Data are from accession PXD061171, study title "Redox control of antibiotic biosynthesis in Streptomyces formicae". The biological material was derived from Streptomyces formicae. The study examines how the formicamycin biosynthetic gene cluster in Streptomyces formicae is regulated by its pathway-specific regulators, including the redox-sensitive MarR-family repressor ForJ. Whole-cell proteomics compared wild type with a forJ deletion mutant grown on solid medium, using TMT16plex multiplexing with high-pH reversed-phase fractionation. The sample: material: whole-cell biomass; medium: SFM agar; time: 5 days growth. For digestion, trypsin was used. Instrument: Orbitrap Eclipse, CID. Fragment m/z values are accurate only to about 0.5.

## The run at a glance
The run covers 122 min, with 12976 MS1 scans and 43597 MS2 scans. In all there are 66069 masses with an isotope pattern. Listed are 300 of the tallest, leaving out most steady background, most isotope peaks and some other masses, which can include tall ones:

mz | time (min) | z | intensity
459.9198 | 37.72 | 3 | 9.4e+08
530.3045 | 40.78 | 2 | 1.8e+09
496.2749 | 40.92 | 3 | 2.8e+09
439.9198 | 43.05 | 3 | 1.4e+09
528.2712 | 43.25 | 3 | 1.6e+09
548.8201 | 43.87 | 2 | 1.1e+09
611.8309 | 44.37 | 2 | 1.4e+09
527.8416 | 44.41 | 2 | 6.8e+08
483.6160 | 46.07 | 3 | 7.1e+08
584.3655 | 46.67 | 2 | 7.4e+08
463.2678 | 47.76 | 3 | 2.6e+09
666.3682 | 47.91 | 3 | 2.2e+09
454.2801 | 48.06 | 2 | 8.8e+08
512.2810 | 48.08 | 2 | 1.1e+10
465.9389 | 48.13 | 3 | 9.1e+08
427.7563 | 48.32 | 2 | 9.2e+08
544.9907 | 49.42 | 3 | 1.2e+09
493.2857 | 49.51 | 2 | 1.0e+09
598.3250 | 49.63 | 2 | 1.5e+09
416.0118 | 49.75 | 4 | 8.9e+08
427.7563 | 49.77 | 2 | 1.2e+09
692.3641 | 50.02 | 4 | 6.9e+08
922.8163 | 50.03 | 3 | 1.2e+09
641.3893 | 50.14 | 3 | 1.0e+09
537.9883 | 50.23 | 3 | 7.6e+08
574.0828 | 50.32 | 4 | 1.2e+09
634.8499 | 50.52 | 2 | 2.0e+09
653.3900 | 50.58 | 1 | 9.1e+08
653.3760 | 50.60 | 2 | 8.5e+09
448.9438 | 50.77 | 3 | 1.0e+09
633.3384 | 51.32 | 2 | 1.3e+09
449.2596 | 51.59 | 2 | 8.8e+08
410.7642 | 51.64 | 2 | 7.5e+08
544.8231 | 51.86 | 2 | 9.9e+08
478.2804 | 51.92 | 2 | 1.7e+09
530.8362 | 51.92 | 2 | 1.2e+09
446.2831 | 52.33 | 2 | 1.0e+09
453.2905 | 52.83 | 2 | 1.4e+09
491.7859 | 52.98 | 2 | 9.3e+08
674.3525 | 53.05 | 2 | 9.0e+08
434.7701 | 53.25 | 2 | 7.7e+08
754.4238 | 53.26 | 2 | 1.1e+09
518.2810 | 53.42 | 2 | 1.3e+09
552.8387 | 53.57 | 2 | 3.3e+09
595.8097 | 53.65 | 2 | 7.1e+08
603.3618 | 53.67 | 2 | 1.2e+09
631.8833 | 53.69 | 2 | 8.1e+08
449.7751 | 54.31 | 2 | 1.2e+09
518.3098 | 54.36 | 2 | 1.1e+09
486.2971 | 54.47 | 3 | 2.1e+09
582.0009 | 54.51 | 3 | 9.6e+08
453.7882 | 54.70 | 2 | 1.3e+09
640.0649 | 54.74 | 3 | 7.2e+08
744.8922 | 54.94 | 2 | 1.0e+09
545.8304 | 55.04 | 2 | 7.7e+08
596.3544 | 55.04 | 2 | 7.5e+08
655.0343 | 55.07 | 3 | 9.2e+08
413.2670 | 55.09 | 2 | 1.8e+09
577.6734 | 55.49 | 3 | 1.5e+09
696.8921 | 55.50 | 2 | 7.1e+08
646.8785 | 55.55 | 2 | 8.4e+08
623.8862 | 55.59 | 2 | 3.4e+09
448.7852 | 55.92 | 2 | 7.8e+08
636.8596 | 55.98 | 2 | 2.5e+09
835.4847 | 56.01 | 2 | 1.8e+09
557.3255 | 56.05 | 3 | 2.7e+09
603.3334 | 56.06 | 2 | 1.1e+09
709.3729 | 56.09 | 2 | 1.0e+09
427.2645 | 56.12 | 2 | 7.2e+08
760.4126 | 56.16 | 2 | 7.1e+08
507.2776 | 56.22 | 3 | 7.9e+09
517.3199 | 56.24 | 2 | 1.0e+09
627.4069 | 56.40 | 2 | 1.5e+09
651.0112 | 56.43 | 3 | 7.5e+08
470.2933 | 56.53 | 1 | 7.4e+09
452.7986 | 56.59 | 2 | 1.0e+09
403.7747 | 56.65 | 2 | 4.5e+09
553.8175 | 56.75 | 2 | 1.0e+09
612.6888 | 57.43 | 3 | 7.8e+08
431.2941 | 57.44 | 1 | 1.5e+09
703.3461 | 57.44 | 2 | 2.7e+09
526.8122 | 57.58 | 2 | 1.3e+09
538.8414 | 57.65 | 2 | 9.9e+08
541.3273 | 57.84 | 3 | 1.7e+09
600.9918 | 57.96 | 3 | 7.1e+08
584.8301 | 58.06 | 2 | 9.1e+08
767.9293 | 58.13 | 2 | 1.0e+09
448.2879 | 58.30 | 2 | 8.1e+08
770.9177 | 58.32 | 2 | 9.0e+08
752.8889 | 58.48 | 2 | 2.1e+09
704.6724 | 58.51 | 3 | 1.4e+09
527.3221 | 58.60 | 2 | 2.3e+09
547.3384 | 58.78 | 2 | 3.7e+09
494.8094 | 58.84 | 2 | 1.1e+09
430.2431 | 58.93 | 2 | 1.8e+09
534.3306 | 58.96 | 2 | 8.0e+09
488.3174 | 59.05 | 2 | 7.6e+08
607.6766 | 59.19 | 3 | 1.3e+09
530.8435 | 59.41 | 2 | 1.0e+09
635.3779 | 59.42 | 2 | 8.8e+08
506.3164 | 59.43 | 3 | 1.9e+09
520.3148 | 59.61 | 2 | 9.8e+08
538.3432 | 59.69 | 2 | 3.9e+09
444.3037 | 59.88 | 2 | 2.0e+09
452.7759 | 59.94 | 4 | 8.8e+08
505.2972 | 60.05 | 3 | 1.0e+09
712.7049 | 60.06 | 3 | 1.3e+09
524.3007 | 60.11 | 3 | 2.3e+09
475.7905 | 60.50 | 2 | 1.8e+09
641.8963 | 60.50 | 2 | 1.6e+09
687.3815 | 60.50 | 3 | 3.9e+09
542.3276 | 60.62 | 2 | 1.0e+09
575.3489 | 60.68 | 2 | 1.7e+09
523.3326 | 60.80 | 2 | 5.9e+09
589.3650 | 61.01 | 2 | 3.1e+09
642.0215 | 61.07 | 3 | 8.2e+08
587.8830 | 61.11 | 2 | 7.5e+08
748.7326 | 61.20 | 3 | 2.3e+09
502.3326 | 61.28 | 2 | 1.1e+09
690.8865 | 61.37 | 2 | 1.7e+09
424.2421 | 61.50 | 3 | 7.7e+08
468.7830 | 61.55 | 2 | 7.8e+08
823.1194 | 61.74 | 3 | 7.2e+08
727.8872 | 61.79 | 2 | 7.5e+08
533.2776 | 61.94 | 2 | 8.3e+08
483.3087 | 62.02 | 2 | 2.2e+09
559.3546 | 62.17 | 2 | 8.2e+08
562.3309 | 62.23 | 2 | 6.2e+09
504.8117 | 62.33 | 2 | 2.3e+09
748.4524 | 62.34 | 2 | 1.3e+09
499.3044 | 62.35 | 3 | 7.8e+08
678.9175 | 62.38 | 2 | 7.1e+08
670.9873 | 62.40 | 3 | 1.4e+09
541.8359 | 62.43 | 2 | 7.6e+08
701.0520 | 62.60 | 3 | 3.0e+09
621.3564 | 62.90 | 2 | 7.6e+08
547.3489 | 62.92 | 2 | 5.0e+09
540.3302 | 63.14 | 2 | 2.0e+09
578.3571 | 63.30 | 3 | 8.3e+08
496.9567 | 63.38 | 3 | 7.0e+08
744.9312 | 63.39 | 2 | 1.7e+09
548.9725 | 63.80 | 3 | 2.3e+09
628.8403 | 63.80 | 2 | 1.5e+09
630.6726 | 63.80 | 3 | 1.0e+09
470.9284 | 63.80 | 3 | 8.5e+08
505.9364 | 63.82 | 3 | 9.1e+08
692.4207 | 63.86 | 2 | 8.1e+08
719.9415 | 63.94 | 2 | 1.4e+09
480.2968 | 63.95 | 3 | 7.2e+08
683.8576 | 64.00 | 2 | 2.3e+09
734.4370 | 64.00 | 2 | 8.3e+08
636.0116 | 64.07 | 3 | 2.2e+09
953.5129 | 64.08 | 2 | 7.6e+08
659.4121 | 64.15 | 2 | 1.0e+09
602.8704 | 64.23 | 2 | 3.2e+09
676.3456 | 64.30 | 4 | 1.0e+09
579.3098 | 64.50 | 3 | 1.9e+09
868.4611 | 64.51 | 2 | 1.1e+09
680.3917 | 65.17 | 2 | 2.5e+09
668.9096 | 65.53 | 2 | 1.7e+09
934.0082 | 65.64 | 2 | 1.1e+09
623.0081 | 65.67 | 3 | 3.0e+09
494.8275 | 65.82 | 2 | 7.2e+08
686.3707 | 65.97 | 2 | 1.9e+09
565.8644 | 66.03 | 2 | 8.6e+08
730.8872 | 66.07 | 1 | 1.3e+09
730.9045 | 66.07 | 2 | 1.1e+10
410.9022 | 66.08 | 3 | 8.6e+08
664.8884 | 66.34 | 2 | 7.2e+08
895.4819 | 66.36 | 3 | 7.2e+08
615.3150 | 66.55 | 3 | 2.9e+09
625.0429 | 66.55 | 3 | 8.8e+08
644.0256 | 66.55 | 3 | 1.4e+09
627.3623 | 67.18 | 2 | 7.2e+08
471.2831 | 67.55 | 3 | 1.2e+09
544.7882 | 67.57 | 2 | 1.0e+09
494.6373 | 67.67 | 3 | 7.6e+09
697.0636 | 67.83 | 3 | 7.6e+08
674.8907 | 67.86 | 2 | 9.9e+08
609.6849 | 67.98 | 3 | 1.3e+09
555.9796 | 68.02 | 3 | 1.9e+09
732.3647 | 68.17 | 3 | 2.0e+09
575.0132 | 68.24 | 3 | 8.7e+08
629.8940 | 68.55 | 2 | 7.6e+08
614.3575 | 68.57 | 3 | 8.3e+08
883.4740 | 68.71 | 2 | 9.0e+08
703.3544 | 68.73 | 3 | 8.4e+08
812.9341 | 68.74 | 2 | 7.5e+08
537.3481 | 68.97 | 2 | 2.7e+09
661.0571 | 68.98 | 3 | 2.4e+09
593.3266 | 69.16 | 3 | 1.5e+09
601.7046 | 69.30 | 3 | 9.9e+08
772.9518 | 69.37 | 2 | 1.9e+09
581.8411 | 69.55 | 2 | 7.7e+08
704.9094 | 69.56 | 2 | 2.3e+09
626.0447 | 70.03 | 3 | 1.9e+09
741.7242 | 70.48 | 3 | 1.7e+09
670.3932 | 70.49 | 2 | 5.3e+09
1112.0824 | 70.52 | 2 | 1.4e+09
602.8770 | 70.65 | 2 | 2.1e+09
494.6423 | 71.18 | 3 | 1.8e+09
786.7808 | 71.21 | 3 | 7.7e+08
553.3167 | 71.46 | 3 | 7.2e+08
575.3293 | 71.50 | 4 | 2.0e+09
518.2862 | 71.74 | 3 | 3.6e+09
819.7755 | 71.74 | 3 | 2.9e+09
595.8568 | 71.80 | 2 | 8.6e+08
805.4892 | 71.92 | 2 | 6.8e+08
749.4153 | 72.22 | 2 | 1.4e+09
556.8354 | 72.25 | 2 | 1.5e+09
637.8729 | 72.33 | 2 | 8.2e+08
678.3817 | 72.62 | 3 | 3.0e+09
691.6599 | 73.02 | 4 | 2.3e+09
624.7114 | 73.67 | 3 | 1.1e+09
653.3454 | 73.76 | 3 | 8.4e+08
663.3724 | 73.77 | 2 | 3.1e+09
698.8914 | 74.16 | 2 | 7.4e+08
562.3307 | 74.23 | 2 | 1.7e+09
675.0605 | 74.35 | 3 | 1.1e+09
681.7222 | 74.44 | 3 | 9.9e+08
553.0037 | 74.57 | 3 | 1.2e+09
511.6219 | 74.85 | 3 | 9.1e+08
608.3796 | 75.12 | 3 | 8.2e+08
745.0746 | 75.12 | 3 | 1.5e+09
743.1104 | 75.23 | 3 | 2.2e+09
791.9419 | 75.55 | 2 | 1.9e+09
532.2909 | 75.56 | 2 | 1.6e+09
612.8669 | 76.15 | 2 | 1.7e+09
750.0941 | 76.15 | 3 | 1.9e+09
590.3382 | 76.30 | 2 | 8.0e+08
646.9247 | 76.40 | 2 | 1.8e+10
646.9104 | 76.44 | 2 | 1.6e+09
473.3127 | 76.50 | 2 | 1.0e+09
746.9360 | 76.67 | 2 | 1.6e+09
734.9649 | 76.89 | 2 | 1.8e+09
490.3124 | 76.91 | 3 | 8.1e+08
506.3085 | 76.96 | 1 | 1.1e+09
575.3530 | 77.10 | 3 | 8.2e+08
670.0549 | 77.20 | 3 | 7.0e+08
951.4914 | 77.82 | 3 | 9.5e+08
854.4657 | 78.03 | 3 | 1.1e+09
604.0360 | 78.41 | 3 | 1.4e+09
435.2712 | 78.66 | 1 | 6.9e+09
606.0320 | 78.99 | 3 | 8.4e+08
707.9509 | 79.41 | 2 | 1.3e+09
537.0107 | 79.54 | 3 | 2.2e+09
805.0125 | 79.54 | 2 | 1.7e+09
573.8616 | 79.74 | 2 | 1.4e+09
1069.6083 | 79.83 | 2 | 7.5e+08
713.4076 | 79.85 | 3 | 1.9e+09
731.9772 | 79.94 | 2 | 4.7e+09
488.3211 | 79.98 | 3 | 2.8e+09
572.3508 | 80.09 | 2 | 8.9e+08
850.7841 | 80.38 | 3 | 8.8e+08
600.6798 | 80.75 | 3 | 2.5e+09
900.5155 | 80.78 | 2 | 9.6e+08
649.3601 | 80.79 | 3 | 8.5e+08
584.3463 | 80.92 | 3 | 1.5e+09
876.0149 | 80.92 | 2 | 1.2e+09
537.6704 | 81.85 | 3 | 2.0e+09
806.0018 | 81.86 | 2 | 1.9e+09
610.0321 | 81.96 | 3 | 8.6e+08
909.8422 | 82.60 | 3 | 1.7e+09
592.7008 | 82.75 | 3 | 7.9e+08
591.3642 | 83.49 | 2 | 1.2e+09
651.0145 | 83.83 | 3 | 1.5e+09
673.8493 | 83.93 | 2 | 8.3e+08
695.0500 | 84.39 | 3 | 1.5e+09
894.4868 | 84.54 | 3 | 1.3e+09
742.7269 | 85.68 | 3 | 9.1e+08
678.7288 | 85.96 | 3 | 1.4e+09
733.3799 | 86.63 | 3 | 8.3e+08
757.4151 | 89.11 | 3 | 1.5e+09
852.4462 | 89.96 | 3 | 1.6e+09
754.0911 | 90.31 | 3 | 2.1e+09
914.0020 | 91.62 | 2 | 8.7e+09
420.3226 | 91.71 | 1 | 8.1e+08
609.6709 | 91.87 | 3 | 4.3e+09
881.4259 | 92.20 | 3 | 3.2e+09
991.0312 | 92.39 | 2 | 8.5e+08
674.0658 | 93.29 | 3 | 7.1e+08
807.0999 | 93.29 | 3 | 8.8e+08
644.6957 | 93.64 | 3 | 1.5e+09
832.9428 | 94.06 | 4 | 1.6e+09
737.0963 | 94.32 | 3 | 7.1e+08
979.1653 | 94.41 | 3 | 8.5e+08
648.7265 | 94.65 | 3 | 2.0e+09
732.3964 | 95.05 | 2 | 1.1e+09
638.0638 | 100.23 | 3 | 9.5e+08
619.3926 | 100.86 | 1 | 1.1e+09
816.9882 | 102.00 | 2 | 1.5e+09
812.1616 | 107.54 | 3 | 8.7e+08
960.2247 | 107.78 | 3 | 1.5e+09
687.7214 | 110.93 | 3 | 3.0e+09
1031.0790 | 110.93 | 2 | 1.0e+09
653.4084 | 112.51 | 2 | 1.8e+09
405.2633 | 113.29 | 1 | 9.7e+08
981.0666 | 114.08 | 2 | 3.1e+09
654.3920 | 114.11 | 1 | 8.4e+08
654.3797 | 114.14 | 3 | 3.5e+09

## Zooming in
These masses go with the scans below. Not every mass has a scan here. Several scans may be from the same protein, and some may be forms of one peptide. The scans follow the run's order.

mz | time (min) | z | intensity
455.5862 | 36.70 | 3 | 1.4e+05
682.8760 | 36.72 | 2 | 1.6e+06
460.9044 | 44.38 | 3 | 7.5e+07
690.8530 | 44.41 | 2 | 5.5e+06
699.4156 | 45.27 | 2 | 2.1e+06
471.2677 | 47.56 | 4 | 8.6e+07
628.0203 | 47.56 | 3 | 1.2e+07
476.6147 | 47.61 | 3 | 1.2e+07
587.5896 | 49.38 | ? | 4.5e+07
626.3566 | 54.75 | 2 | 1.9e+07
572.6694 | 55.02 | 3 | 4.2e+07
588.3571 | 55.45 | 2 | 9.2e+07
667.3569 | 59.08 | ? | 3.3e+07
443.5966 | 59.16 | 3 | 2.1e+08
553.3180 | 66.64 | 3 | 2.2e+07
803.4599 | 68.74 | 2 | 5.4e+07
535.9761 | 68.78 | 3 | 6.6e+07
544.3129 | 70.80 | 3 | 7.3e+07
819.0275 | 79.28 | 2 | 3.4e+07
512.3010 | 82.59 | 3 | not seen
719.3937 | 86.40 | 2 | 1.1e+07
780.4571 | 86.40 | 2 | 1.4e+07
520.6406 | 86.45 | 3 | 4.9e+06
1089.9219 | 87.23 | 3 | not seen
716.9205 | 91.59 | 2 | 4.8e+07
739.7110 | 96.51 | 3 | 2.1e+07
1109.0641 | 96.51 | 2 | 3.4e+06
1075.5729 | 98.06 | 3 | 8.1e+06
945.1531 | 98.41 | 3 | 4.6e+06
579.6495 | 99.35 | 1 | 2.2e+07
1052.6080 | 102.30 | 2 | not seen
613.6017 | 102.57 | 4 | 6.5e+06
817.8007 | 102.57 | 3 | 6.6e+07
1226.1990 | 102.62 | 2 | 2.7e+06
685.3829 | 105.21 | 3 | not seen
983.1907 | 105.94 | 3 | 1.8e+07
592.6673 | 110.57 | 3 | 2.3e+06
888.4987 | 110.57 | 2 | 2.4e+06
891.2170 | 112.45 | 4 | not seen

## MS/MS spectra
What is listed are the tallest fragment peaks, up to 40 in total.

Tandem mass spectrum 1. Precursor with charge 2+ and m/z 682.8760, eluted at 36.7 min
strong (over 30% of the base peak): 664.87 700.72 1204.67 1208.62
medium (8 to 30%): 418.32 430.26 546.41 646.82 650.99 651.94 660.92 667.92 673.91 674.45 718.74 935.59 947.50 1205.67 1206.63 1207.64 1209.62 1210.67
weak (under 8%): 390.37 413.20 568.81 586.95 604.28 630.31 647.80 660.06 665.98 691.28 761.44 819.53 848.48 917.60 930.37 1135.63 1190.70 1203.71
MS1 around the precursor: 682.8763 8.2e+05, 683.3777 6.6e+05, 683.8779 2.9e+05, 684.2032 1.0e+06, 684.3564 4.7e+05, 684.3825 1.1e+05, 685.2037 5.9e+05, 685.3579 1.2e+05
Hits:
1) [TMTpro]-IQQSSSPGTR: near certain
Protein: FAD-binding domain-containing protein (KY5_0682c, A0A291Q1T5)
Peak annotations: 390.37 [a1], 413.20 [y4-NH3], 418.32 [b1], 430.26 [y4], 546.41 [b2], 604.28 [y6], 673.91 [parent-H2O²⁺], 674.45 [b3], 691.28 [y7], 761.44 [b4], 819.53 [y8], 848.48 [b5], 917.60 [b6-H2O], 930.37 [y9-NH3], 935.59 [b6], 947.50 [y9], 1190.70 [b9]

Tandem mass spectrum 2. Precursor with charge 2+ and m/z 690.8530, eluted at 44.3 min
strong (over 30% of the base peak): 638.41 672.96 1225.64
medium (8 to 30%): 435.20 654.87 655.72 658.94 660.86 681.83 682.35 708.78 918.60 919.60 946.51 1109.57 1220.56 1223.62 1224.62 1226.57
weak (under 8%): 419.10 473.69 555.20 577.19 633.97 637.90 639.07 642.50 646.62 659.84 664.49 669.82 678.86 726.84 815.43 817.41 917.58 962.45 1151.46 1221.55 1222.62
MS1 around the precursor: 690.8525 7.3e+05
Hits:
1) [TMTpro]-NFGGHEYPR: near certain
Protein: Succinate dehydrogenase flavoprotein subunit (KY5_5206c, A0A291QFH3)
Peak annotations: 419.10 [b1], 435.20 [y3], 681.83 [parent-H2O²⁺], 815.43 [y7], 817.41 [b5], 946.51 [b6], 962.45 [y8], 1109.57 [b7]

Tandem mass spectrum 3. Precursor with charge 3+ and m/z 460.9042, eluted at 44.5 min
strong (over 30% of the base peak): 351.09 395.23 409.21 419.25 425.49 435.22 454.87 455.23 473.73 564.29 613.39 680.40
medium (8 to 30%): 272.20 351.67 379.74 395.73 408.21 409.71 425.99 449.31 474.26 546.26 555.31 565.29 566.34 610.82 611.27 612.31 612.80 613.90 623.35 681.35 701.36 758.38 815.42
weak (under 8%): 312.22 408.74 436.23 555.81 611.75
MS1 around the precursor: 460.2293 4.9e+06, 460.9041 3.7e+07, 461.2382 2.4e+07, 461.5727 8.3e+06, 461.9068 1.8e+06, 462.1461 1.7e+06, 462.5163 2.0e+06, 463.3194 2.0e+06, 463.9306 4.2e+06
Same neutral mass as scan 2, in a different charge state and at about the same time. Recurring here: scan 2's b1, y3 and y7.
Hits:
1) [TMTpro]-NFGGHEYPR: near certain
Protein: Succinate dehydrogenase flavoprotein subunit (KY5_5206c, A0A291QFH3)
Peak annotations: 272.20 [y2], 312.22 [b3²⁺], 351.09 [y5²⁺], 379.74 [y6²⁺], 408.21 [y7²⁺], 409.21 [b5²⁺], 419.25 [b1], 435.22 [y3], 436.23 [y3 M+1], 455.23 [parent-H2O³⁺], 473.73 [b6²⁺], 546.26 [b7-H2O²⁺ or y4-H2O], 555.31 [b7²⁺], 564.29 [y4], 565.29 [y4 M+1], 623.35 [b3], 680.40 [b4], 681.35 [b4 M+1], 701.36 [y5], 758.38 [y6], 815.42 [y7]

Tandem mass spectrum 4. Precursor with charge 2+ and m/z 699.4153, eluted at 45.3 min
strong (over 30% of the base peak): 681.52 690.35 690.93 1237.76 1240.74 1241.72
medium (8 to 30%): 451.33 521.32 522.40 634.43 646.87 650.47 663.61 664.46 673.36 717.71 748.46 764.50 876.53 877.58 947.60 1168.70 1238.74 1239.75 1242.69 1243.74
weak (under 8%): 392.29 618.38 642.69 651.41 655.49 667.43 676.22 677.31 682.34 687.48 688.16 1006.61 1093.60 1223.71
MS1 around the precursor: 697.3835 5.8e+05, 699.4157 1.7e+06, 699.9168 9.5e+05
Hits:
1) [TMTpro]-SEINQAK[TMTpro]: near certain
Protein: Putative secreted protein (KY5_4348, A0A291QCX9)
Peak annotations: 392.29 [b1], 451.33 [y1], 521.32 [b2], 522.40 [y2], 634.43 [b3], 650.47 [y3], 690.35 [parent-H2O²⁺], 748.46 [b4], 764.50 [y4], 876.53 [b5], 877.58 [y5], 947.60 [b6], 1006.61 [y6]

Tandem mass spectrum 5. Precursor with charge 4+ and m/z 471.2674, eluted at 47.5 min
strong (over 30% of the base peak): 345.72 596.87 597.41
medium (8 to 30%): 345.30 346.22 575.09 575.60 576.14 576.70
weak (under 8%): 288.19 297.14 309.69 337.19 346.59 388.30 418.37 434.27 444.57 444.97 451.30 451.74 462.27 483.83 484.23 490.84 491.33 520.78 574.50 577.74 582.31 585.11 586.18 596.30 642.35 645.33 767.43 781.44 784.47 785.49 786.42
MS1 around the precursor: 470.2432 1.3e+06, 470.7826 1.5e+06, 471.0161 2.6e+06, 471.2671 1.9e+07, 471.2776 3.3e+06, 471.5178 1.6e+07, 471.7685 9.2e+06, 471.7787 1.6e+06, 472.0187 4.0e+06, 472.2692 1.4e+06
Hits:
1) [TMTpro]-RNDPDRLEMK[TMTpro]: near certain
Protein: Large ribosomal subunit protein bL33 (rpmG, A0A291QE50)
Peak annotations: 345.72 [b3²⁺], 451.30 [y1], 451.74 [b5²⁺], 490.84 [y5²⁺], 575.09 [b2], 582.31 [y2], 596.87 [y7²⁺], 645.33 [y8-H2O²⁺]

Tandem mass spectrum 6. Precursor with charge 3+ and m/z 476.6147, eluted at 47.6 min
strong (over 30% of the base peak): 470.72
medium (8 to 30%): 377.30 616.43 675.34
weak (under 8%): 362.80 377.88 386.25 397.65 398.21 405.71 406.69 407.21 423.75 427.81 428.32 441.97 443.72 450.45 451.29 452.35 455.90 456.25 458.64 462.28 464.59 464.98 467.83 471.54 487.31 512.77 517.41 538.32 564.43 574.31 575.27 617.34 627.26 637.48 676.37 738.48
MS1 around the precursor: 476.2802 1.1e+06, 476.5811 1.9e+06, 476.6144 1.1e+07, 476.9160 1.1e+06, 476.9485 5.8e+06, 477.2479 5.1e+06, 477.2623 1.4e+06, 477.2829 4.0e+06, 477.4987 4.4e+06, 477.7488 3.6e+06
Hits:
1) [TMTpro]-LVVHTSTGGPR: near certain
Protein: Acylhydrolase (KY5_6656c, A0A291QJN2)
Peak annotations: 377.30 [b4²⁺], 386.25 [y4], 406.69 [y8²⁺], 427.81 [b5²⁺], 456.25 [y9²⁺], 470.72 [parent-H2O³⁺], 517.41 [b2], 574.31 [y6], 575.27 [y6 M+1], 616.43 [b3], 617.34 [b3 M+1], 675.34 [y7], 676.37 [y7 M+1]

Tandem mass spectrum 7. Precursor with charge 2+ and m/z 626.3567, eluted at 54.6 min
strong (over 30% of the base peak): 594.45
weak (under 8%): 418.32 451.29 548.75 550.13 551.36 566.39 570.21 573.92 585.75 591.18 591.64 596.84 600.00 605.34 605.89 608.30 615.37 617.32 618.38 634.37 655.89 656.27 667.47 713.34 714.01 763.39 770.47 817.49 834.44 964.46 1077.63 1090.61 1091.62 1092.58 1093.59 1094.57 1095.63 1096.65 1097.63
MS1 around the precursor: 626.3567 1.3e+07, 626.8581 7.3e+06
Hits:
1) [TMTpro]-IAEGAAM[Oxidation]IR: very likely
Protein: Pyridoxal 5'-phosphate synthase subunit PdxS (pdxS, A0ABY3WQT4)
Peak annotations: 834.44 [y8]

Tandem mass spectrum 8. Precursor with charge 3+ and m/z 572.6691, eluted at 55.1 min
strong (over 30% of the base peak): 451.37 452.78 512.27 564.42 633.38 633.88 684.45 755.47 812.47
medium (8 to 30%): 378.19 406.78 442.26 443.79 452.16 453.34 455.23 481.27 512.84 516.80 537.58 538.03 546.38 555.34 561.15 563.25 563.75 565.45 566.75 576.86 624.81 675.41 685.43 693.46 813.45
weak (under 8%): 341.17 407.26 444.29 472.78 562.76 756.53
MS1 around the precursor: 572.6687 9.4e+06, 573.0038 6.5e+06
Hits:
1) [TMTpro]-HLEAGPNELK[TMTpro]: near certain
Protein: Aminopeptidase N (KY5_2782, A0A291Q7N3)
Peak annotations: 378.19 [b4²⁺], 406.78 [b5²⁺], 442.26 [b1], 451.37 [y1], 452.78 [y5²⁺], 455.23 [b6²⁺], 481.27 [y6²⁺], 512.27 [b7²⁺], 516.80 [y7²⁺], 546.38 [y2-H2O], 555.34 [b2], 564.42 [y2], 565.45 [y2 M+1], 566.75 [parent-H2O³⁺], 576.86 [b8²⁺], 633.38 [b9²⁺], 675.41 [y3-H2O], 684.45 [b3], 685.43 [b3 M+1], 693.46 [y3], 755.47 [b4], 756.53 [b4 M+1], 812.47 [b5], 813.45 [b5 M+1]

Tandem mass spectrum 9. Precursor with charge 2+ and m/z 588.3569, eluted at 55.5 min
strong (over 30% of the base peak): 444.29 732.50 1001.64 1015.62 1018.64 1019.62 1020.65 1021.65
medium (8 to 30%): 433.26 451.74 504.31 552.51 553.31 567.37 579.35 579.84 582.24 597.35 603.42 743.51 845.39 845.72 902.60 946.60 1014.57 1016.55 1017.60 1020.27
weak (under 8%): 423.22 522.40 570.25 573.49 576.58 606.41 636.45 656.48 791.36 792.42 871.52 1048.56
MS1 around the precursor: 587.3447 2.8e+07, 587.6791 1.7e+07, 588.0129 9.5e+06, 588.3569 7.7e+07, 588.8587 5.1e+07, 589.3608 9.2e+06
Hits:
1) [TMTpro]-QAVELGVR: near certain
Protein: NAD(P)-binding domain-containing protein (KY5_6352c, A0A291QHT2)
Peak annotations: 433.26 [b1], 444.29 [y4], 504.31 [b2], 573.49 [y5], 579.35 [parent-H2O²⁺], 603.42 [b3], 732.50 [b4], 743.51 [y7], 845.39 [b5], 902.60 [b6], 1001.64 [b7]

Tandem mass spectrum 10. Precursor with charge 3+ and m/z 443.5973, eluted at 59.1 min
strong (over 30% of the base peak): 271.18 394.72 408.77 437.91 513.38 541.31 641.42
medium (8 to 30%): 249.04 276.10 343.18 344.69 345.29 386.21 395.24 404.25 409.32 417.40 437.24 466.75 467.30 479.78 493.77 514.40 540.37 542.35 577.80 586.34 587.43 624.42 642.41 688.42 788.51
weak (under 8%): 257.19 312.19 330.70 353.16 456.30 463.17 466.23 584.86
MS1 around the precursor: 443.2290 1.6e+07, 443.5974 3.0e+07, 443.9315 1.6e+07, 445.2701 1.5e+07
Hits:
1) [TMTpro]-VHFQGLPAR: near certain
Protein: Urocanate hydratase (hutU, A0A291Q9T0)
Peak annotations: 257.19 [y5²⁺], 271.18 [b2²⁺], 312.19 [y6-H2O²⁺], 343.18 [y3], 344.69 [b3²⁺], 394.72 [y7²⁺], 404.25 [b1], 408.77 [b4²⁺], 437.24 [b5²⁺], 456.30 [y4], 463.17 [y8²⁺], 493.77 [b6²⁺], 513.38 [a2 or y5], 541.31 [b2], 577.80 [b8²⁺], 641.42 [y6], 642.41 [y6 M+1], 688.42 [b3], 788.51 [y7]

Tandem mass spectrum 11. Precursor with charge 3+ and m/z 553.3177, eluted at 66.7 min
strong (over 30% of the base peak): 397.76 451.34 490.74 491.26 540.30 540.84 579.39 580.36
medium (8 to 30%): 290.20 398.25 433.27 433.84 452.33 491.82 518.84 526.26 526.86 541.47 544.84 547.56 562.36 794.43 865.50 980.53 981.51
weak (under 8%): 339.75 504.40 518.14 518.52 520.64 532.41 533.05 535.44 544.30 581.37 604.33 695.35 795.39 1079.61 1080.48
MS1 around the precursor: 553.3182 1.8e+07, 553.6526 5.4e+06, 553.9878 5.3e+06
Hits:
1) [TMTpro]-ENFVADVQK[TMTpro]: near certain
Protein: Bifunctional glutamine synthetase adenylyltransferase/adenylyl-removing enzyme (glnE, A0A291Q631)
Peak annotations: 290.20 [y2²⁺], 339.75 [y3²⁺], 451.34 [y1], 452.33 [y1 M+1], 490.74 [b6²⁺], 540.30 [b7²⁺], 562.36 [y2-NH3], 579.39 [y2], 580.36 [y2 M+1], 695.35 [b3], 794.43 [b4], 795.39 [b4 M+1], 865.50 [b5], 980.53 [b6], 1079.61 [b7]

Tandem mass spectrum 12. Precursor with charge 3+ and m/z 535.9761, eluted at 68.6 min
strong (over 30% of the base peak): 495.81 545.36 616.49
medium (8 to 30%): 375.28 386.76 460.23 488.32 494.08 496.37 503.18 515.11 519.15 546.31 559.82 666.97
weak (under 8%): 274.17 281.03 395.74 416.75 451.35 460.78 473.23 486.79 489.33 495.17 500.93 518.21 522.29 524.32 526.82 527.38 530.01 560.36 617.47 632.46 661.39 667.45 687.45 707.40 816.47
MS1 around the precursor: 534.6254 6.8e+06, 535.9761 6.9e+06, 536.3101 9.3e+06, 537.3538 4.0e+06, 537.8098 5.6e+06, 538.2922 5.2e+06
Hits:
1) [TMTpro]-VVESAEAAGLTVR: near certain
Protein: NAD(P)-binding domain-containing protein (KY5_6352c, A0A291QHT2)
Peak annotations: 274.17 [y2], 375.28 [y3], 460.23 [b6²⁺], 486.79 [b7-H2O²⁺], 488.32 [y4], 489.33 [y4 M+1], 495.81 [b7²⁺], 522.29 [b8-H2O²⁺], 527.38 [y5-H2O], 545.36 [y5], 546.31 [y5 M+1], 559.82 [b9²⁺], 616.49 [b10²⁺ or y6], 632.46 [b3], 666.97 [b11²⁺], 687.45 [y7], 707.40 [b12-H2O²⁺], 816.47 [y8]

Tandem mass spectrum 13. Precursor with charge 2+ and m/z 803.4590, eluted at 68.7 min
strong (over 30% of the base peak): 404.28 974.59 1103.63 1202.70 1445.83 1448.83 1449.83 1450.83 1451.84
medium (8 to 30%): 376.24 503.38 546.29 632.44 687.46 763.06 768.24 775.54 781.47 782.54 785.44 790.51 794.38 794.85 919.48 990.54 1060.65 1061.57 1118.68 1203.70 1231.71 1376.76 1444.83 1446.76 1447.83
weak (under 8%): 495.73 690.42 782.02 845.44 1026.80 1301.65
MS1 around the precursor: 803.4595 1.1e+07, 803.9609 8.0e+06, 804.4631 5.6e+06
Hits:
1) [TMTpro]-VVESAEAAGLTVR: near certain
Protein: NAD(P)-binding domain-containing protein (KY5_6352c, A0A291QHT2)
Peak annotations: 376.24 [a1], 404.28 [b1], 503.38 [b2], 632.44 [b3], 687.46 [y7], 790.51 [b5], 794.38 [parent-H2O²⁺], 919.48 [b6], 974.59 [y10], 990.54 [b7], 1061.57 [b8], 1103.63 [y11], 1118.68 [b9], 1202.70 [y12], 1203.70 [y12 M+1], 1231.71 [b10]

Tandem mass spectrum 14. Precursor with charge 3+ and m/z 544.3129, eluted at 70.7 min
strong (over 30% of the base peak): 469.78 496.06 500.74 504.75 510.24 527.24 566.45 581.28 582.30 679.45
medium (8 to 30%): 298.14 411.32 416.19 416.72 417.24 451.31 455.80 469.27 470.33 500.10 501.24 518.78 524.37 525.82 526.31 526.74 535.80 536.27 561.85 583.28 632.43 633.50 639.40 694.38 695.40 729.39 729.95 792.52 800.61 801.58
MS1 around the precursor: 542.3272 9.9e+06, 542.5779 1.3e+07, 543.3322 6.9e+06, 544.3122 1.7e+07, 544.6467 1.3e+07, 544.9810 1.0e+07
Hits:
1) [TMTpro]-LTIPAHLAYGDR: near certain
Protein: Peptidyl-prolyl cis-trans isomerase (KY5_1440c, A0A291Q4K1)
Peak annotations: 416.19 [y7²⁺], 469.78 [b6²⁺], 500.74 [y9²⁺], 501.24 [b2-H2O], 510.24 [y4], 526.31 [b7²⁺], 561.85 [b8²⁺], 581.28 [y5], 632.43 [b3], 694.38 [y6], 729.39 [b4 or b11²⁺], 800.61 [b5]

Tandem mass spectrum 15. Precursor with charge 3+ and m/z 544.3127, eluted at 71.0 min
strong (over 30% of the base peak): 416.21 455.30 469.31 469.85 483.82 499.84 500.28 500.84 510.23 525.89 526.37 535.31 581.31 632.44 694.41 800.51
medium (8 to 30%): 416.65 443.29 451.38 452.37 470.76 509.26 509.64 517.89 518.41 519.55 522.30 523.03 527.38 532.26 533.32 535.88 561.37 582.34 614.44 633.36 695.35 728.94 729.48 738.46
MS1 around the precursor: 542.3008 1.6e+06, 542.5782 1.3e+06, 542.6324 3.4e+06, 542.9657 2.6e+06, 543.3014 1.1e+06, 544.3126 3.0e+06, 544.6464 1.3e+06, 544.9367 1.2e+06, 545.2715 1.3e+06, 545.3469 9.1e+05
The same precursor as scan 14 and at about the same time. Shared peaks include scan 14's b6²⁺, b7²⁺, b8²⁺, y4, y5, y6, y7²⁺ and y9²⁺.
Hits:
1) [TMTpro]-LTIPAHLAYGDR: near certain
Protein: Peptidyl-prolyl cis-trans isomerase (KY5_1440c, A0A291Q4K1)
Peak annotations: 416.21 [y7²⁺], 469.31 [b6²⁺], 500.28 [y9²⁺], 510.23 [y4], 525.89 [b7²⁺], 561.37 [b8²⁺], 581.31 [y5], 582.34 [y5 M+1], 614.44 [b3-H2O], 632.44 [b3], 633.36 [b3 M+1], 694.41 [y6], 695.35 [y6 M+1], 728.94 [b11²⁺], 729.48 [b4], 800.51 [b5]

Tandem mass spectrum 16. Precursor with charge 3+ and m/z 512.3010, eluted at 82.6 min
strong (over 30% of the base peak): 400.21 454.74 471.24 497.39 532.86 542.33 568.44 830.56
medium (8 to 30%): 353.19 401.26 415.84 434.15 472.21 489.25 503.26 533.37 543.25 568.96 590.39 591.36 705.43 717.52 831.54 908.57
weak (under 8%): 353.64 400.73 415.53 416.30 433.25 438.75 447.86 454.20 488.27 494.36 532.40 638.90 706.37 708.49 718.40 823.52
Hits:
1) [TMTpro]-LALDLYAAPAGR: near certain
Protein: Aminopeptidase N (KY5_2782, A0A291Q7N3)
Peak annotations: 353.19 [y7²⁺], 400.21 [y4], 415.84 [b5²⁺], 454.20 [y5-NH3], 471.24 [y5], 472.21 [y5 M+1], 489.25 [b2], 497.39 [b6²⁺], 532.86 [b7²⁺], 542.33 [y6], 543.25 [y6 M+1], 568.44 [b8²⁺], 705.43 [y7], 706.37 [y7 M+1], 717.52 [b4], 718.40 [b4 M+1], 830.56 [b5], 831.54 [b5 M+1]

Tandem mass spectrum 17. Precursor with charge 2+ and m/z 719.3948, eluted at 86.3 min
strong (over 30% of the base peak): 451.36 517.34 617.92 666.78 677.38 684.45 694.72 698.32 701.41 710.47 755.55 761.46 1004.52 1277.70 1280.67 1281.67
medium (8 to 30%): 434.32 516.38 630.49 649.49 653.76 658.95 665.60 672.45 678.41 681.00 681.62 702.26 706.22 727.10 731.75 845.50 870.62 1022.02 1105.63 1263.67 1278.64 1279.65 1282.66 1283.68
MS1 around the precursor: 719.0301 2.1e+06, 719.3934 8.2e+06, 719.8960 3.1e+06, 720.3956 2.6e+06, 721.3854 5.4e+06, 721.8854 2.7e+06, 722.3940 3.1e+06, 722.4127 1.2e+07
Hits:
1) [TMTpro]-EGWPAFLSAR: near certain
Protein: Putative secreted protein (KY5_4348, A0A291QCX9)
Peak annotations: 434.32 [b1], 649.49 [a3], 677.38 [b3], 710.47 [parent-H2O²⁺], 761.46 [y7], 845.50 [b5], 1004.52 [y9], 1105.63 [b7], 1263.67 [b9]

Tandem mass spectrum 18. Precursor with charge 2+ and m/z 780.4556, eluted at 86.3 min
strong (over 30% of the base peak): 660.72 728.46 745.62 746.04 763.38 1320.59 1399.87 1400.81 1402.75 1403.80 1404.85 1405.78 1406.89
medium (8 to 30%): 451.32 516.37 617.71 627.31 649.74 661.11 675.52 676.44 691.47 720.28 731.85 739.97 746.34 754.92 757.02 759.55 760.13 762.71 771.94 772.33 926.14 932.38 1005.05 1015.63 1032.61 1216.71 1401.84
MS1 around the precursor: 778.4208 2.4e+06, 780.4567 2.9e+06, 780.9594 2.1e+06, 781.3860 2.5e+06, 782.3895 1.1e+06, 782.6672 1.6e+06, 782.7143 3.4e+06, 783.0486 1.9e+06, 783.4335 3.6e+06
Hits:
1) [TMTpro]-GALEQEVLAAVR: very likely
Protein: Bifunctional glutamine synthetase adenylyltransferase/adenylyl-removing enzyme (glnE, A0A291Q631)
Peak annotations: 675.52 [b4], 932.38 [b6]

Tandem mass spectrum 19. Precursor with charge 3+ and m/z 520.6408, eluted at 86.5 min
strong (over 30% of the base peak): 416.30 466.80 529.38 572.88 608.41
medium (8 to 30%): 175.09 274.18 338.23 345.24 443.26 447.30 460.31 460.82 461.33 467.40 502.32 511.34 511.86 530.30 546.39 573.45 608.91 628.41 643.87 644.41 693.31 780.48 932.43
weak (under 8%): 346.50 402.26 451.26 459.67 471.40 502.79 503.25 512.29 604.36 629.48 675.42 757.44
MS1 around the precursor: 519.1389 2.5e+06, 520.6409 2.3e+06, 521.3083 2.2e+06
Hits:
1) [TMTpro]-GALEQEVLAAVR: near certain
Protein: Bifunctional glutamine synthetase adenylyltransferase/adenylyl-removing enzyme (glnE, A0A291Q631)
Peak annotations: 175.09 [y1], 274.18 [y2], 338.23 [b4²⁺], 345.24 [y3], 402.26 [b5²⁺], 416.30 [y4], 443.26 [y8²⁺], 466.80 [b6²⁺], 511.34 [y5-H2O], 529.38 [y5], 530.30 [y5 M+1], 546.39 [b3], 572.88 [b8²⁺], 608.41 [b9²⁺], 628.41 [y6], 629.48 [y6 M+1], 643.87 [b10²⁺], 675.42 [b4], 693.31 [b11²⁺], 757.44 [y7], 932.43 [b6]

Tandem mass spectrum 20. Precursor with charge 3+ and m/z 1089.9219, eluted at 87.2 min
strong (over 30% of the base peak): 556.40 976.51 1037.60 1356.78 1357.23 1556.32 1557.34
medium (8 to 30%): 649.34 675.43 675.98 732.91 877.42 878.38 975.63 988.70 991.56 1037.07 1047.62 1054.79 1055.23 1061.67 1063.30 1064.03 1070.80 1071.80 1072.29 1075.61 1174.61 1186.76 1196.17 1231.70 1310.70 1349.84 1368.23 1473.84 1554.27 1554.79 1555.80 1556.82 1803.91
Hits:
1) [TMTpro]-NDDIDVVVGLESGADDYVVK[TMTpro]PVQGR: near certain
Protein: Putative two-component system response regulator (KY5_5036c, A0A291QEZ7)
Peak annotations: 556.40 [y5], 649.34 [b3], 675.43 [y9²⁺], 732.91 [y10²⁺], 877.42 [b5], 878.38 [b5 M+1], 976.51 [b6], 988.70 [y6], 1047.62 [y17²⁺ or a7], 1070.80 [y7-NH3], 1075.61 [b7], 1174.61 [b8], 1186.76 [y8], 1196.17 [y20²⁺], 1231.70 [b9], 1310.70 [y22²⁺], 1349.84 [y9], 1356.78 [b20²⁺], 1368.23 [y23²⁺], 1473.84 [b11], 1803.91 [b15]

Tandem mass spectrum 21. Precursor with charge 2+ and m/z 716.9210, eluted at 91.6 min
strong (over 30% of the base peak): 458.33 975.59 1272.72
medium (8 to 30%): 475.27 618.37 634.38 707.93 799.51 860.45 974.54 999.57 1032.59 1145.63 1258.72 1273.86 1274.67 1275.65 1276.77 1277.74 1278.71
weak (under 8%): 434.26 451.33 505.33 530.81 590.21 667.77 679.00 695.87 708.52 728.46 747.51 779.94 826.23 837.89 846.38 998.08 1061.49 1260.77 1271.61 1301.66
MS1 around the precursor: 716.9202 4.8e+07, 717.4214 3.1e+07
Hits:
1) [TMTpro]-EAELLDGLLR: near certain
Protein: FAD-binding domain-containing protein (KY5_0682c, A0A291Q1T5)
Peak annotations: 434.26 [b1], 458.33 [y4], 505.33 [b2], 634.38 [b3], 707.93 [parent-H2O²⁺], 747.51 [b4], 799.51 [y7], 860.45 [b5], 975.59 [b6], 999.57 [y9], 1032.59 [b7], 1145.63 [b8], 1258.72 [b9]

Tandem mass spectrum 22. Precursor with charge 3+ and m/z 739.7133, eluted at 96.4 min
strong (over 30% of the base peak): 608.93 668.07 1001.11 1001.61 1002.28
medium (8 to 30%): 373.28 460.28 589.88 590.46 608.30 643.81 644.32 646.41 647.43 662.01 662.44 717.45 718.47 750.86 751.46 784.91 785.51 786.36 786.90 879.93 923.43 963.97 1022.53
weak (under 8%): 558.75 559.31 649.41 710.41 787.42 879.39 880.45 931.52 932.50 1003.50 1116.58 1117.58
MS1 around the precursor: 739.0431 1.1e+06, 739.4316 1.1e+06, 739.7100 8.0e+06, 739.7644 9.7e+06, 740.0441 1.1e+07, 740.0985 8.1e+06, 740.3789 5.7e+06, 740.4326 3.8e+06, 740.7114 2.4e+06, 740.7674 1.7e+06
Hits:
1) [TMTpro]-WFAYDEVADVADASVVR: very likely
Protein: Adenosylhomocysteinase (KY5_5319c, A0A291QFN4)
Peak annotations: 373.28 [y3], 460.28 [y4], 558.75 [b6²⁺], 644.32 [b8²⁺], 646.41 [y6], 647.43 [y6 M+1], 717.45 [y7], 718.47 [y7 M+1], 750.86 [b10²⁺], 879.39 [b13²⁺], 923.43 [b14²⁺], 931.52 [y9], 1116.58 [b6]

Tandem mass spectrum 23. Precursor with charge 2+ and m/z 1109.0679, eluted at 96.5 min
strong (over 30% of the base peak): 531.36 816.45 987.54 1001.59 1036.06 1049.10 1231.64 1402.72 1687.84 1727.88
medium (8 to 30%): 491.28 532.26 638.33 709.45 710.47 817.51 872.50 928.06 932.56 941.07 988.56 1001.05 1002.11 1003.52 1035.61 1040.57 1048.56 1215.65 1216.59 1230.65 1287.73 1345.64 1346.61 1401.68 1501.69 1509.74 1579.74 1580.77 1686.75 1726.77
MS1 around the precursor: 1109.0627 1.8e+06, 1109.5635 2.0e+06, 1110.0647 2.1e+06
Hits:
1) [TMTpro]-WFAYDEVADVADASVVR: very likely
Protein: Adenosylhomocysteinase (KY5_5319c, A0A291QFN4)
Peak annotations: 491.28 [b1], 531.36 [y5], 532.26 [y5 M+1], 638.33 [b2], 709.45 [b3], 816.45 [y8], 817.51 [y8 M+1], 872.50 [b4], 987.54 [b5], 1215.65 [b7], 1230.65 [y12], 1345.64 [y13], 1401.68 [b9], 1579.74 [y15], 1686.75 [b12], 1726.77 [y16]

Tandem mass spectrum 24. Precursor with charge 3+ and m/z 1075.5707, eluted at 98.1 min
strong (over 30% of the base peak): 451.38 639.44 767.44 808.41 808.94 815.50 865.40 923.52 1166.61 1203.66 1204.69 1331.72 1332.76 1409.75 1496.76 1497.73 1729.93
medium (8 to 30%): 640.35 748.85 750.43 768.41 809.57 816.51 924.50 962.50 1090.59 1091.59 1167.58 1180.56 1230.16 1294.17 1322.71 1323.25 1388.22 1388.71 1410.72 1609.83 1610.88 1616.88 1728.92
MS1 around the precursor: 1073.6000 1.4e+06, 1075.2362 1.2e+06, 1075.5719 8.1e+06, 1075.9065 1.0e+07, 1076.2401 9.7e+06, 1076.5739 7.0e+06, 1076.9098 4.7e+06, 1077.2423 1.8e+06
Hits:
1) [TMTpro]-GNPLEFQLGAGQVISGWDQGVQGMK[TMTpro]: near certain
Protein: Peptidyl-prolyl cis-trans isomerase (KY5_1440c, A0A291Q4K1)
Peak annotations: 451.38 [y1], 639.44 [y3], 640.35 [y3 M+1], 748.85 [y11²⁺], 767.44 [y4], 768.41 [y4 M+1], 808.41 [b13²⁺], 815.50 [b5], 816.51 [b5 M+1], 865.40 [b14²⁺], 923.52 [y6], 924.50 [y6 M+1], 962.50 [b6], 1090.59 [b7], 1091.59 [b7 M+1], 1166.61 [y8], 1167.58 [y8 M+1], 1180.56 [b20²⁺], 1203.66 [b8], 1204.69 [b8 M+1], 1294.17 [b22²⁺], 1331.72 [b10], 1332.76 [b10 M+1], 1388.71 [b11], 1409.75 [y10], 1410.72 [y10 M+1], 1496.76 [y11], 1497.73 [y11 M+1], 1609.83 [y12], 1610.88 [y12 M+1], 1728.92 [b14]

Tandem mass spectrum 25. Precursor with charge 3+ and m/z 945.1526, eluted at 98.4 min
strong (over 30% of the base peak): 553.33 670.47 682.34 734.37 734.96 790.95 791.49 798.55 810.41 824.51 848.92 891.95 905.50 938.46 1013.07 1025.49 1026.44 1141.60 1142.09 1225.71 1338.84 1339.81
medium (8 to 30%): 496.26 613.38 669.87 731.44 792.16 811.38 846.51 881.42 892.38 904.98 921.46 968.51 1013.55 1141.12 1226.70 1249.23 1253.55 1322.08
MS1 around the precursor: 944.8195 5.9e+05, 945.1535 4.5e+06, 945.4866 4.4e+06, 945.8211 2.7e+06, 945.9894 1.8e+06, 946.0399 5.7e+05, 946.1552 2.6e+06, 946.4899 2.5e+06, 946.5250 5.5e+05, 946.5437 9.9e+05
Hits:
1) [TMTpro]-LLTVDSYEIELDLSGAQEGGTYR: near certain
Protein: Aminopeptidase N (KY5_2782, A0A291Q7N3)
Peak annotations: 496.26 [y4], 553.33 [y5], 613.38 [b8²⁺], 669.87 [b9²⁺], 682.34 [y6], 731.44 [b4], 790.95 [b11²⁺], 810.41 [y7], 811.38 [y7 M+1], 846.51 [b5], 848.92 [b12²⁺], 881.42 [y8], 904.98 [b13²⁺], 921.46 [y9-NH3], 938.46 [y9], 968.51 [b15-H2O²⁺ or b15-NH3²⁺], 1025.49 [y10], 1141.12 [b18²⁺], 1225.71 [b8], 1226.70 [b8 M+1], 1253.55 [y12], 1338.84 [b9], 1339.81 [b9 M+1]

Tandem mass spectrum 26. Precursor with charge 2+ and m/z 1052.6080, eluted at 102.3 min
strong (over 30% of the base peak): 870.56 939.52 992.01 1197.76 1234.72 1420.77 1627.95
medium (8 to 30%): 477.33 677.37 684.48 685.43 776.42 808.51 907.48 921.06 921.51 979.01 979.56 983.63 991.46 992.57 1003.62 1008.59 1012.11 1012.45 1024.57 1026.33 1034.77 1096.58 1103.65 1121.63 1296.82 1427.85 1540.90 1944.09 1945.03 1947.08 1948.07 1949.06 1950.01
Hits:
1) [TMTpro]-GDSLMVTLLGEPIVVTR: near certain
Protein: Rieske domain-containing protein (KY5_4242, A0A291QBT2)
Peak annotations: 477.33 [b2], 677.37 [b4], 684.48 [y6], 685.43 [y6 M+1], 808.51 [b5], 870.56 [y8], 907.48 [b6], 983.63 [y9], 1008.59 [b7], 1096.58 [y10], 1103.65 [b8-H2O], 1121.63 [b8], 1197.76 [y11], 1234.72 [b9], 1296.82 [y12], 1420.77 [b11], 1427.85 [y13], 1540.90 [y14], 1627.95 [y15]

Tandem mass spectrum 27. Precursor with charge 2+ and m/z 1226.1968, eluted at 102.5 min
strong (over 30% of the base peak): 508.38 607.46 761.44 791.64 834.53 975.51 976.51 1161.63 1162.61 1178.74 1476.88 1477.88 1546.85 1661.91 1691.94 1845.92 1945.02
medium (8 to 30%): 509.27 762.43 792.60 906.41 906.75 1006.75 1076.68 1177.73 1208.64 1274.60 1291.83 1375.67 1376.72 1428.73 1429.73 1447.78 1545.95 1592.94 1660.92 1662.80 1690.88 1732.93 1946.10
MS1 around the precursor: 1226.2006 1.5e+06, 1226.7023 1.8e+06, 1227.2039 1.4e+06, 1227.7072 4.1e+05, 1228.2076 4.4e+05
Hits:
1) [TMTpro]-VELDVDGELTAVDALVGK[TMTpro]: near certain
Protein: Aminopeptidase N (KY5_2782, A0A291Q7N3)
Peak annotations: 508.38 [y2], 509.27 [y2 M+1], 607.46 [y3], 761.44 [b4], 762.43 [b4 M+1], 791.64 [y5], 792.60 [y5 M+1], 906.75 [y6], 975.51 [b6], 976.51 [b6 M+1], 1076.68 [y8], 1161.63 [b8], 1162.61 [b8 M+1], 1177.73 [y9], 1274.60 [b9], 1375.67 [b10], 1428.73 [b11-H2O], 1429.73 [b11-NH3], 1476.88 [y12], 1545.95 [b12], 1660.92 [b13], 1690.88 [y14]

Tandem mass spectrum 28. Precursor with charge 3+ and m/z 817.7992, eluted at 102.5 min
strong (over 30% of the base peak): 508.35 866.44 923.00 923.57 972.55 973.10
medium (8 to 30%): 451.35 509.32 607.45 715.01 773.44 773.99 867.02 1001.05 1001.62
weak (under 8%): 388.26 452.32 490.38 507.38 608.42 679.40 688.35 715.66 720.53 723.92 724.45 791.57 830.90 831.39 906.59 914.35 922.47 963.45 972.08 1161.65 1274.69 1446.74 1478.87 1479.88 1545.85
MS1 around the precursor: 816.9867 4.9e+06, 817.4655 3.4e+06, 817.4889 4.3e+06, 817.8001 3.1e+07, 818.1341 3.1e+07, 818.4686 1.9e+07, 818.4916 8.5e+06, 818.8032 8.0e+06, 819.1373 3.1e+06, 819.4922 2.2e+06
The same neutral mass as scan 27, in a different charge state and at about the same time. Shared peaks include that scan's b8, b9, b12, y2, y3, y5 and y6.
Hits:
1) [TMTpro]-VELDVDGELTAVDALVGK[TMTpro]: near certain
Protein: Aminopeptidase N (KY5_2782, A0A291Q7N3)
Peak annotations: 451.35 [y1], 452.32 [y1 M+1], 490.38 [y2-H2O], 508.35 [y2], 509.32 [y2 M+1], 607.45 [y3], 608.42 [y3 M+1], 679.40 [b10-H2O²⁺], 688.35 [b10²⁺], 715.01 [b11-H2O²⁺], 720.53 [y4], 723.92 [b11²⁺], 773.44 [b12²⁺], 791.57 [y5], 830.90 [b13²⁺], 866.44 [b14²⁺], 906.59 [y6], 923.00 [b15²⁺], 972.55 [b16²⁺], 1001.05 [b17²⁺], 1161.65 [b8], 1274.69 [b9], 1446.74 [b11], 1545.85 [b12]

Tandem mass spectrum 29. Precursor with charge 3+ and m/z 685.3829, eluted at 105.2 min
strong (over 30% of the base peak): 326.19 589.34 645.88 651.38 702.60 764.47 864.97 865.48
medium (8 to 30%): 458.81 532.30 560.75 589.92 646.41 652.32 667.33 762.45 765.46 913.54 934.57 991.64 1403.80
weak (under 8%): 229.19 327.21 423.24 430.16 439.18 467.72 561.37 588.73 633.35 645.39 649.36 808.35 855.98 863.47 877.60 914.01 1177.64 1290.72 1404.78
Hits:
1) [TMTpro]-EGSALTAEGGLLPDLPPL: near certain
Protein: Maleylpyruvate isomerase, mycothiol-dependent (KY5_1889, A0A291Q5Z9)
Peak annotations: 229.19 [y2], 326.19 [y3], 439.18 [y4], 458.81 [y9-H2O²⁺ or b7-H2O²⁺], 532.30 [b8²⁺], 560.75 [b9²⁺], 589.34 [b10²⁺], 633.35 [y6-H2O], 645.88 [b11²⁺], 649.36 [b4], 651.38 [y6], 652.32 [y6 M+1], 702.60 [b12²⁺], 762.45 [b5], 764.47 [y7], 765.46 [y7 M+1], 808.35 [b14²⁺], 855.98 [b15-H2O²⁺], 863.47 [b6], 864.97 [b15²⁺], 877.60 [y8], 913.54 [b16²⁺], 934.57 [b7 or y9], 991.64 [y10], 1177.64 [b10], 1290.72 [b11], 1403.80 [b12], 1404.78 [b12 M+1]

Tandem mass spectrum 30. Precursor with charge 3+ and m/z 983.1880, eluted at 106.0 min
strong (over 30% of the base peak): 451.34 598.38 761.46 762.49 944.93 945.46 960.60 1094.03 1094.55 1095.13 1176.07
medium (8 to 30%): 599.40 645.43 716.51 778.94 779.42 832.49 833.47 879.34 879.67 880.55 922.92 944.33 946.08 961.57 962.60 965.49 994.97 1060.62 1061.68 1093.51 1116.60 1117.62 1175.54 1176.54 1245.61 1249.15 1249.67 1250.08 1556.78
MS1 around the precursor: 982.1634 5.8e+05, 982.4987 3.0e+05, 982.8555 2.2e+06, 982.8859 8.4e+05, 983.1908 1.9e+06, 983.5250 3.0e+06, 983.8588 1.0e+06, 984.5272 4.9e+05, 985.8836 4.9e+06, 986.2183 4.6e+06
Hits:
1) [TMTpro]-QLVAYVGEDEFFQ[Deamidated]GVQAYFK[TMTpro]: long shot
2) [TMTpro]-QLVAYVGEDEFFQGVQ[Deamidated]AYFK[TMTpro]: long shot
3) [TMTpro]-Q[Deamidated]LVAYVGEDEFFQGVQAYFK[TMTpro]: long shot
Protein: Aminopeptidase N (KY5_2782, A0A291Q7N3), if the peptide is right
Peak annotations (best match): 451.34 [y1], 598.38 [y2], 599.40 [y2 M+1], 645.43 [b3], 716.51 [b4], 761.46 [y3], 832.49 [y4], 833.47 [y4 M+1], 879.67 [b5], 945.46 [b14²⁺], 960.60 [y5], 994.97 [b15²⁺], 1094.55 [b17²⁺], 1116.60 [y7], 1176.07 [b18²⁺], 1245.61 [y8], 1249.15 [b19²⁺ or y19-H2O²⁺]

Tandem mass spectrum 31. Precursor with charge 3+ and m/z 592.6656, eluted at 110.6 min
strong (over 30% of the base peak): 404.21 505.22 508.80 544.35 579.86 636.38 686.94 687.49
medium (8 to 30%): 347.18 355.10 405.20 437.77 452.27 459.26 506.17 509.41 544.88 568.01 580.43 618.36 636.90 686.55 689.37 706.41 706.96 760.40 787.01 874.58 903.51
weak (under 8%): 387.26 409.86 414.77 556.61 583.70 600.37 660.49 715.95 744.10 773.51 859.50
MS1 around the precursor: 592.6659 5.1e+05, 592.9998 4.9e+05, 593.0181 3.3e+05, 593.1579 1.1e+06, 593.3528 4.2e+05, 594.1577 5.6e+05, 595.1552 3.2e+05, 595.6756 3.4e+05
Hits:
1) [TMTpro]-DIADVVVAALTGGDR: near certain
Protein: NAD(P)-binding domain-containing protein (KY5_6352c, A0A291QHT2)
Peak annotations: 347.18 [y3], 387.26 [y4-NH3], 404.21 [y4], 405.20 [y4 M+1], 505.22 [y5], 506.17 [y5 M+1], 508.80 [b7²⁺], 544.35 [b8²⁺], 579.86 [b9²⁺], 600.37 [y6-H2O], 618.36 [y6], 636.38 [b10²⁺], 686.94 [b11²⁺], 689.37 [y7], 706.41 [b12-H2O²⁺], 744.10 [b13²⁺], 760.40 [y8], 859.50 [y9]

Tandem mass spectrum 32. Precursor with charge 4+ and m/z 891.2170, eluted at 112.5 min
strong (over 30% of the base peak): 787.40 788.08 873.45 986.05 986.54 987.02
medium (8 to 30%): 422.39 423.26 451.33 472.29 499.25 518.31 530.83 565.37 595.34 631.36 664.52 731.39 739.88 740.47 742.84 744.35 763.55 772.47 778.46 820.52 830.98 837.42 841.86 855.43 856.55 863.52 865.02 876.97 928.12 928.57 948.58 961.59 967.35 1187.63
Hits:
1) [TMTpro]-AAAWASVVESDSLPNAIQEAVISGFVQVDQR: toss-up
Protein: Aminopeptidase N (KY5_2782, A0A291Q7N3), if the peptide is right
Peak annotations: 499.25 [y4-H2O], 518.31 [b3], 744.35 [y6], 873.45 [y7-H2O], 928.57 [b16-H2O²⁺ or y17-H2O²⁺], 948.58 [y8], 961.59 [b7], 986.05 [y18²⁺]

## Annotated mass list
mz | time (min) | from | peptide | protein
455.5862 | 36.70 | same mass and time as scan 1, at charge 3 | [TMTpro]-IQQSSSPGTR | FAD-binding domain-containing protein (A0A291Q1T5)
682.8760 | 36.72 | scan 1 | [TMTpro]-IQQSSSPGTR | FAD-binding domain-containing protein (A0A291Q1T5)
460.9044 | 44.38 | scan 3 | [TMTpro]-NFGGHEYPR | Succinate dehydrogenase flavoprotein subunit (A0A291QFH3)
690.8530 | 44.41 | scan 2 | [TMTpro]-NFGGHEYPR | Succinate dehydrogenase flavoprotein subunit (A0A291QFH3)
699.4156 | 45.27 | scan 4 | [TMTpro]-SEINQAK[TMTpro] | Putative secreted protein (A0A291QCX9)
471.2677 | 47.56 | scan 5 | [TMTpro]-RNDPDRLEMK[TMTpro] | rpmG
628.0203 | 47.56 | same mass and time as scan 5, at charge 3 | [TMTpro]-RNDPDRLEMK[TMTpro] | rpmG
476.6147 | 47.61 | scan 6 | [TMTpro]-LVVHTSTGGPR | Acylhydrolase (A0A291QJN2)
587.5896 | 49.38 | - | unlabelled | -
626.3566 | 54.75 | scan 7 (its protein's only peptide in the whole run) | [TMTpro]-IAEGAAM[Oxidation]IR | pdxS (rests on one peptide)
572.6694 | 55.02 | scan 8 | [TMTpro]-HLEAGPNELK[TMTpro] | Aminopeptidase N (A0A291Q7N3)
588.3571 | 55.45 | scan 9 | [TMTpro]-QAVELGVR | NAD(P)-binding domain-containing protein (A0A291QHT2)
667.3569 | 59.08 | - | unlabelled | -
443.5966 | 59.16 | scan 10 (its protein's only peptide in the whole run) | [TMTpro]-VHFQGLPAR | hutU (rests on one peptide)
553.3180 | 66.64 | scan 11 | [TMTpro]-ENFVADVQK[TMTpro] | glnE
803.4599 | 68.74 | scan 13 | [TMTpro]-VVESAEAAGLTVR | NAD(P)-binding domain-containing protein (A0A291QHT2)
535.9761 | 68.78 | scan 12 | [TMTpro]-VVESAEAAGLTVR | NAD(P)-binding domain-containing protein (A0A291QHT2)
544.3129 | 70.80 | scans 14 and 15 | [TMTpro]-LTIPAHLAYGDR | Peptidyl-prolyl cis-trans isomerase (A0A291Q4K1)
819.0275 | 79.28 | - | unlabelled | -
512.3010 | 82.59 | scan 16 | [TMTpro]-LALDLYAAPAGR | Aminopeptidase N (A0A291Q7N3)
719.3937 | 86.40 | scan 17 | [TMTpro]-EGWPAFLSAR | Putative secreted protein (A0A291QCX9)
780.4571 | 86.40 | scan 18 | [TMTpro]-GALEQEVLAAVR | glnE
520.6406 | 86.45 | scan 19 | [TMTpro]-GALEQEVLAAVR | glnE
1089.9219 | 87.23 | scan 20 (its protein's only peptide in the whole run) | [TMTpro]-NDDIDVVVGLESGADDYVVK[TMTpro]PVQGR | Putative two-component system response regulator (A0A291QEZ7) (rests on one peptide)
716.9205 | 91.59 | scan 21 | [TMTpro]-EAELLDGLLR | FAD-binding domain-containing protein (A0A291Q1T5)
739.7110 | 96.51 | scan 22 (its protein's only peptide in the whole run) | [TMTpro]-WFAYDEVADVADASVVR | Adenosylhomocysteinase (A0A291QFN4) (rests on one peptide)
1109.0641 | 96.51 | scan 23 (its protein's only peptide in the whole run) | [TMTpro]-WFAYDEVADVADASVVR | Adenosylhomocysteinase (A0A291QFN4) (rests on one peptide)
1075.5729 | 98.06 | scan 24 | [TMTpro]-GNPLEFQLGAGQVISGWDQGVQGMK[TMTpro] | Peptidyl-prolyl cis-trans isomerase (A0A291Q4K1)
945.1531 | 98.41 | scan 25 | [TMTpro]-LLTVDSYEIELDLSGAQEGGTYR | Aminopeptidase N (A0A291Q7N3)
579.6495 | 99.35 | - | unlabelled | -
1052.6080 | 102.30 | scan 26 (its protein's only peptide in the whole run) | [TMTpro]-GDSLMVTLLGEPIVVTR | Rieske domain-containing protein (A0A291QBT2) (rests on one peptide)
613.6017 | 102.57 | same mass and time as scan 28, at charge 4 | [TMTpro]-VELDVDGELTAVDALVGK[TMTpro] | Aminopeptidase N (A0A291Q7N3)
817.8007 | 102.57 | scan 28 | [TMTpro]-VELDVDGELTAVDALVGK[TMTpro] | Aminopeptidase N (A0A291Q7N3)
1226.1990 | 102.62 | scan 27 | [TMTpro]-VELDVDGELTAVDALVGK[TMTpro] | Aminopeptidase N (A0A291Q7N3)
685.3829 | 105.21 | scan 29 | [TMTpro]-EGSALTAEGGLLPDLPPL | Maleylpyruvate isomerase, mycothiol-dependent (A0A291Q5Z9)
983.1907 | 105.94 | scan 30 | [TMTpro]-QLVAYVGEDEFFQ[Deamidated]GVQAYFK[TMTpro] (only a guess) | Aminopeptidase N (A0A291Q7N3), if the peptide is right
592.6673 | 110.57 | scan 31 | [TMTpro]-DIADVVVAALTGGDR | NAD(P)-binding domain-containing protein (A0A291QHT2)
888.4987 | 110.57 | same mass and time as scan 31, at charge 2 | [TMTpro]-DIADVVVAALTGGDR | NAD(P)-binding domain-containing protein (A0A291QHT2)
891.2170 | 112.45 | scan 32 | [TMTpro]-AAAWASVVESDSLPNAIQEAVISGFVQVDQR (uncertain) | Aminopeptidase N (A0A291Q7N3), if the peptide is right

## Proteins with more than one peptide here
- Scans 1 and 21: 2 peptides of FAD-binding domain-containing protein (KY5_0682c, A0A291Q1T5). These scans cover residues 4-13 and 345-354 of its 457 residues.
- Scans 4 and 17: 2 peptides of Putative secreted protein (KY5_4348, A0A291QCX9). These scans cover residues 196-202 and 401-410 of its 426 residues.
- Scans 8, 16, 25, 27 and 28: 4 peptides of Aminopeptidase N (KY5_2782, A0A291Q7N3). These scans cover residues 17-39, 89-98, 514-531 and 619-630 of its 855 residues. Scans 30 and 32 may belong here too.
- Scans 9, 12, 13 and 31: 3 peptides of NAD(P)-binding domain-containing protein (KY5_6352c, A0A291QHT2). These scans cover residues 35-47, 98-105 and 174-188 of its 294 residues.
- Scans 11, 18 and 19: 2 peptides of Bifunctional glutamine synthetase adenylyltransferase/adenylyl-removing enzyme (glnE, A0A291Q631). These scans cover residues 347-355 and 638-649 of its 1014 residues.
- Scans 14, 15 and 24: 2 peptides of Peptidyl-prolyl cis-trans isomerase (KY5_1440c, A0A291Q4K1). These scans cover residues 60-84 and 91-102 of its 124 residues.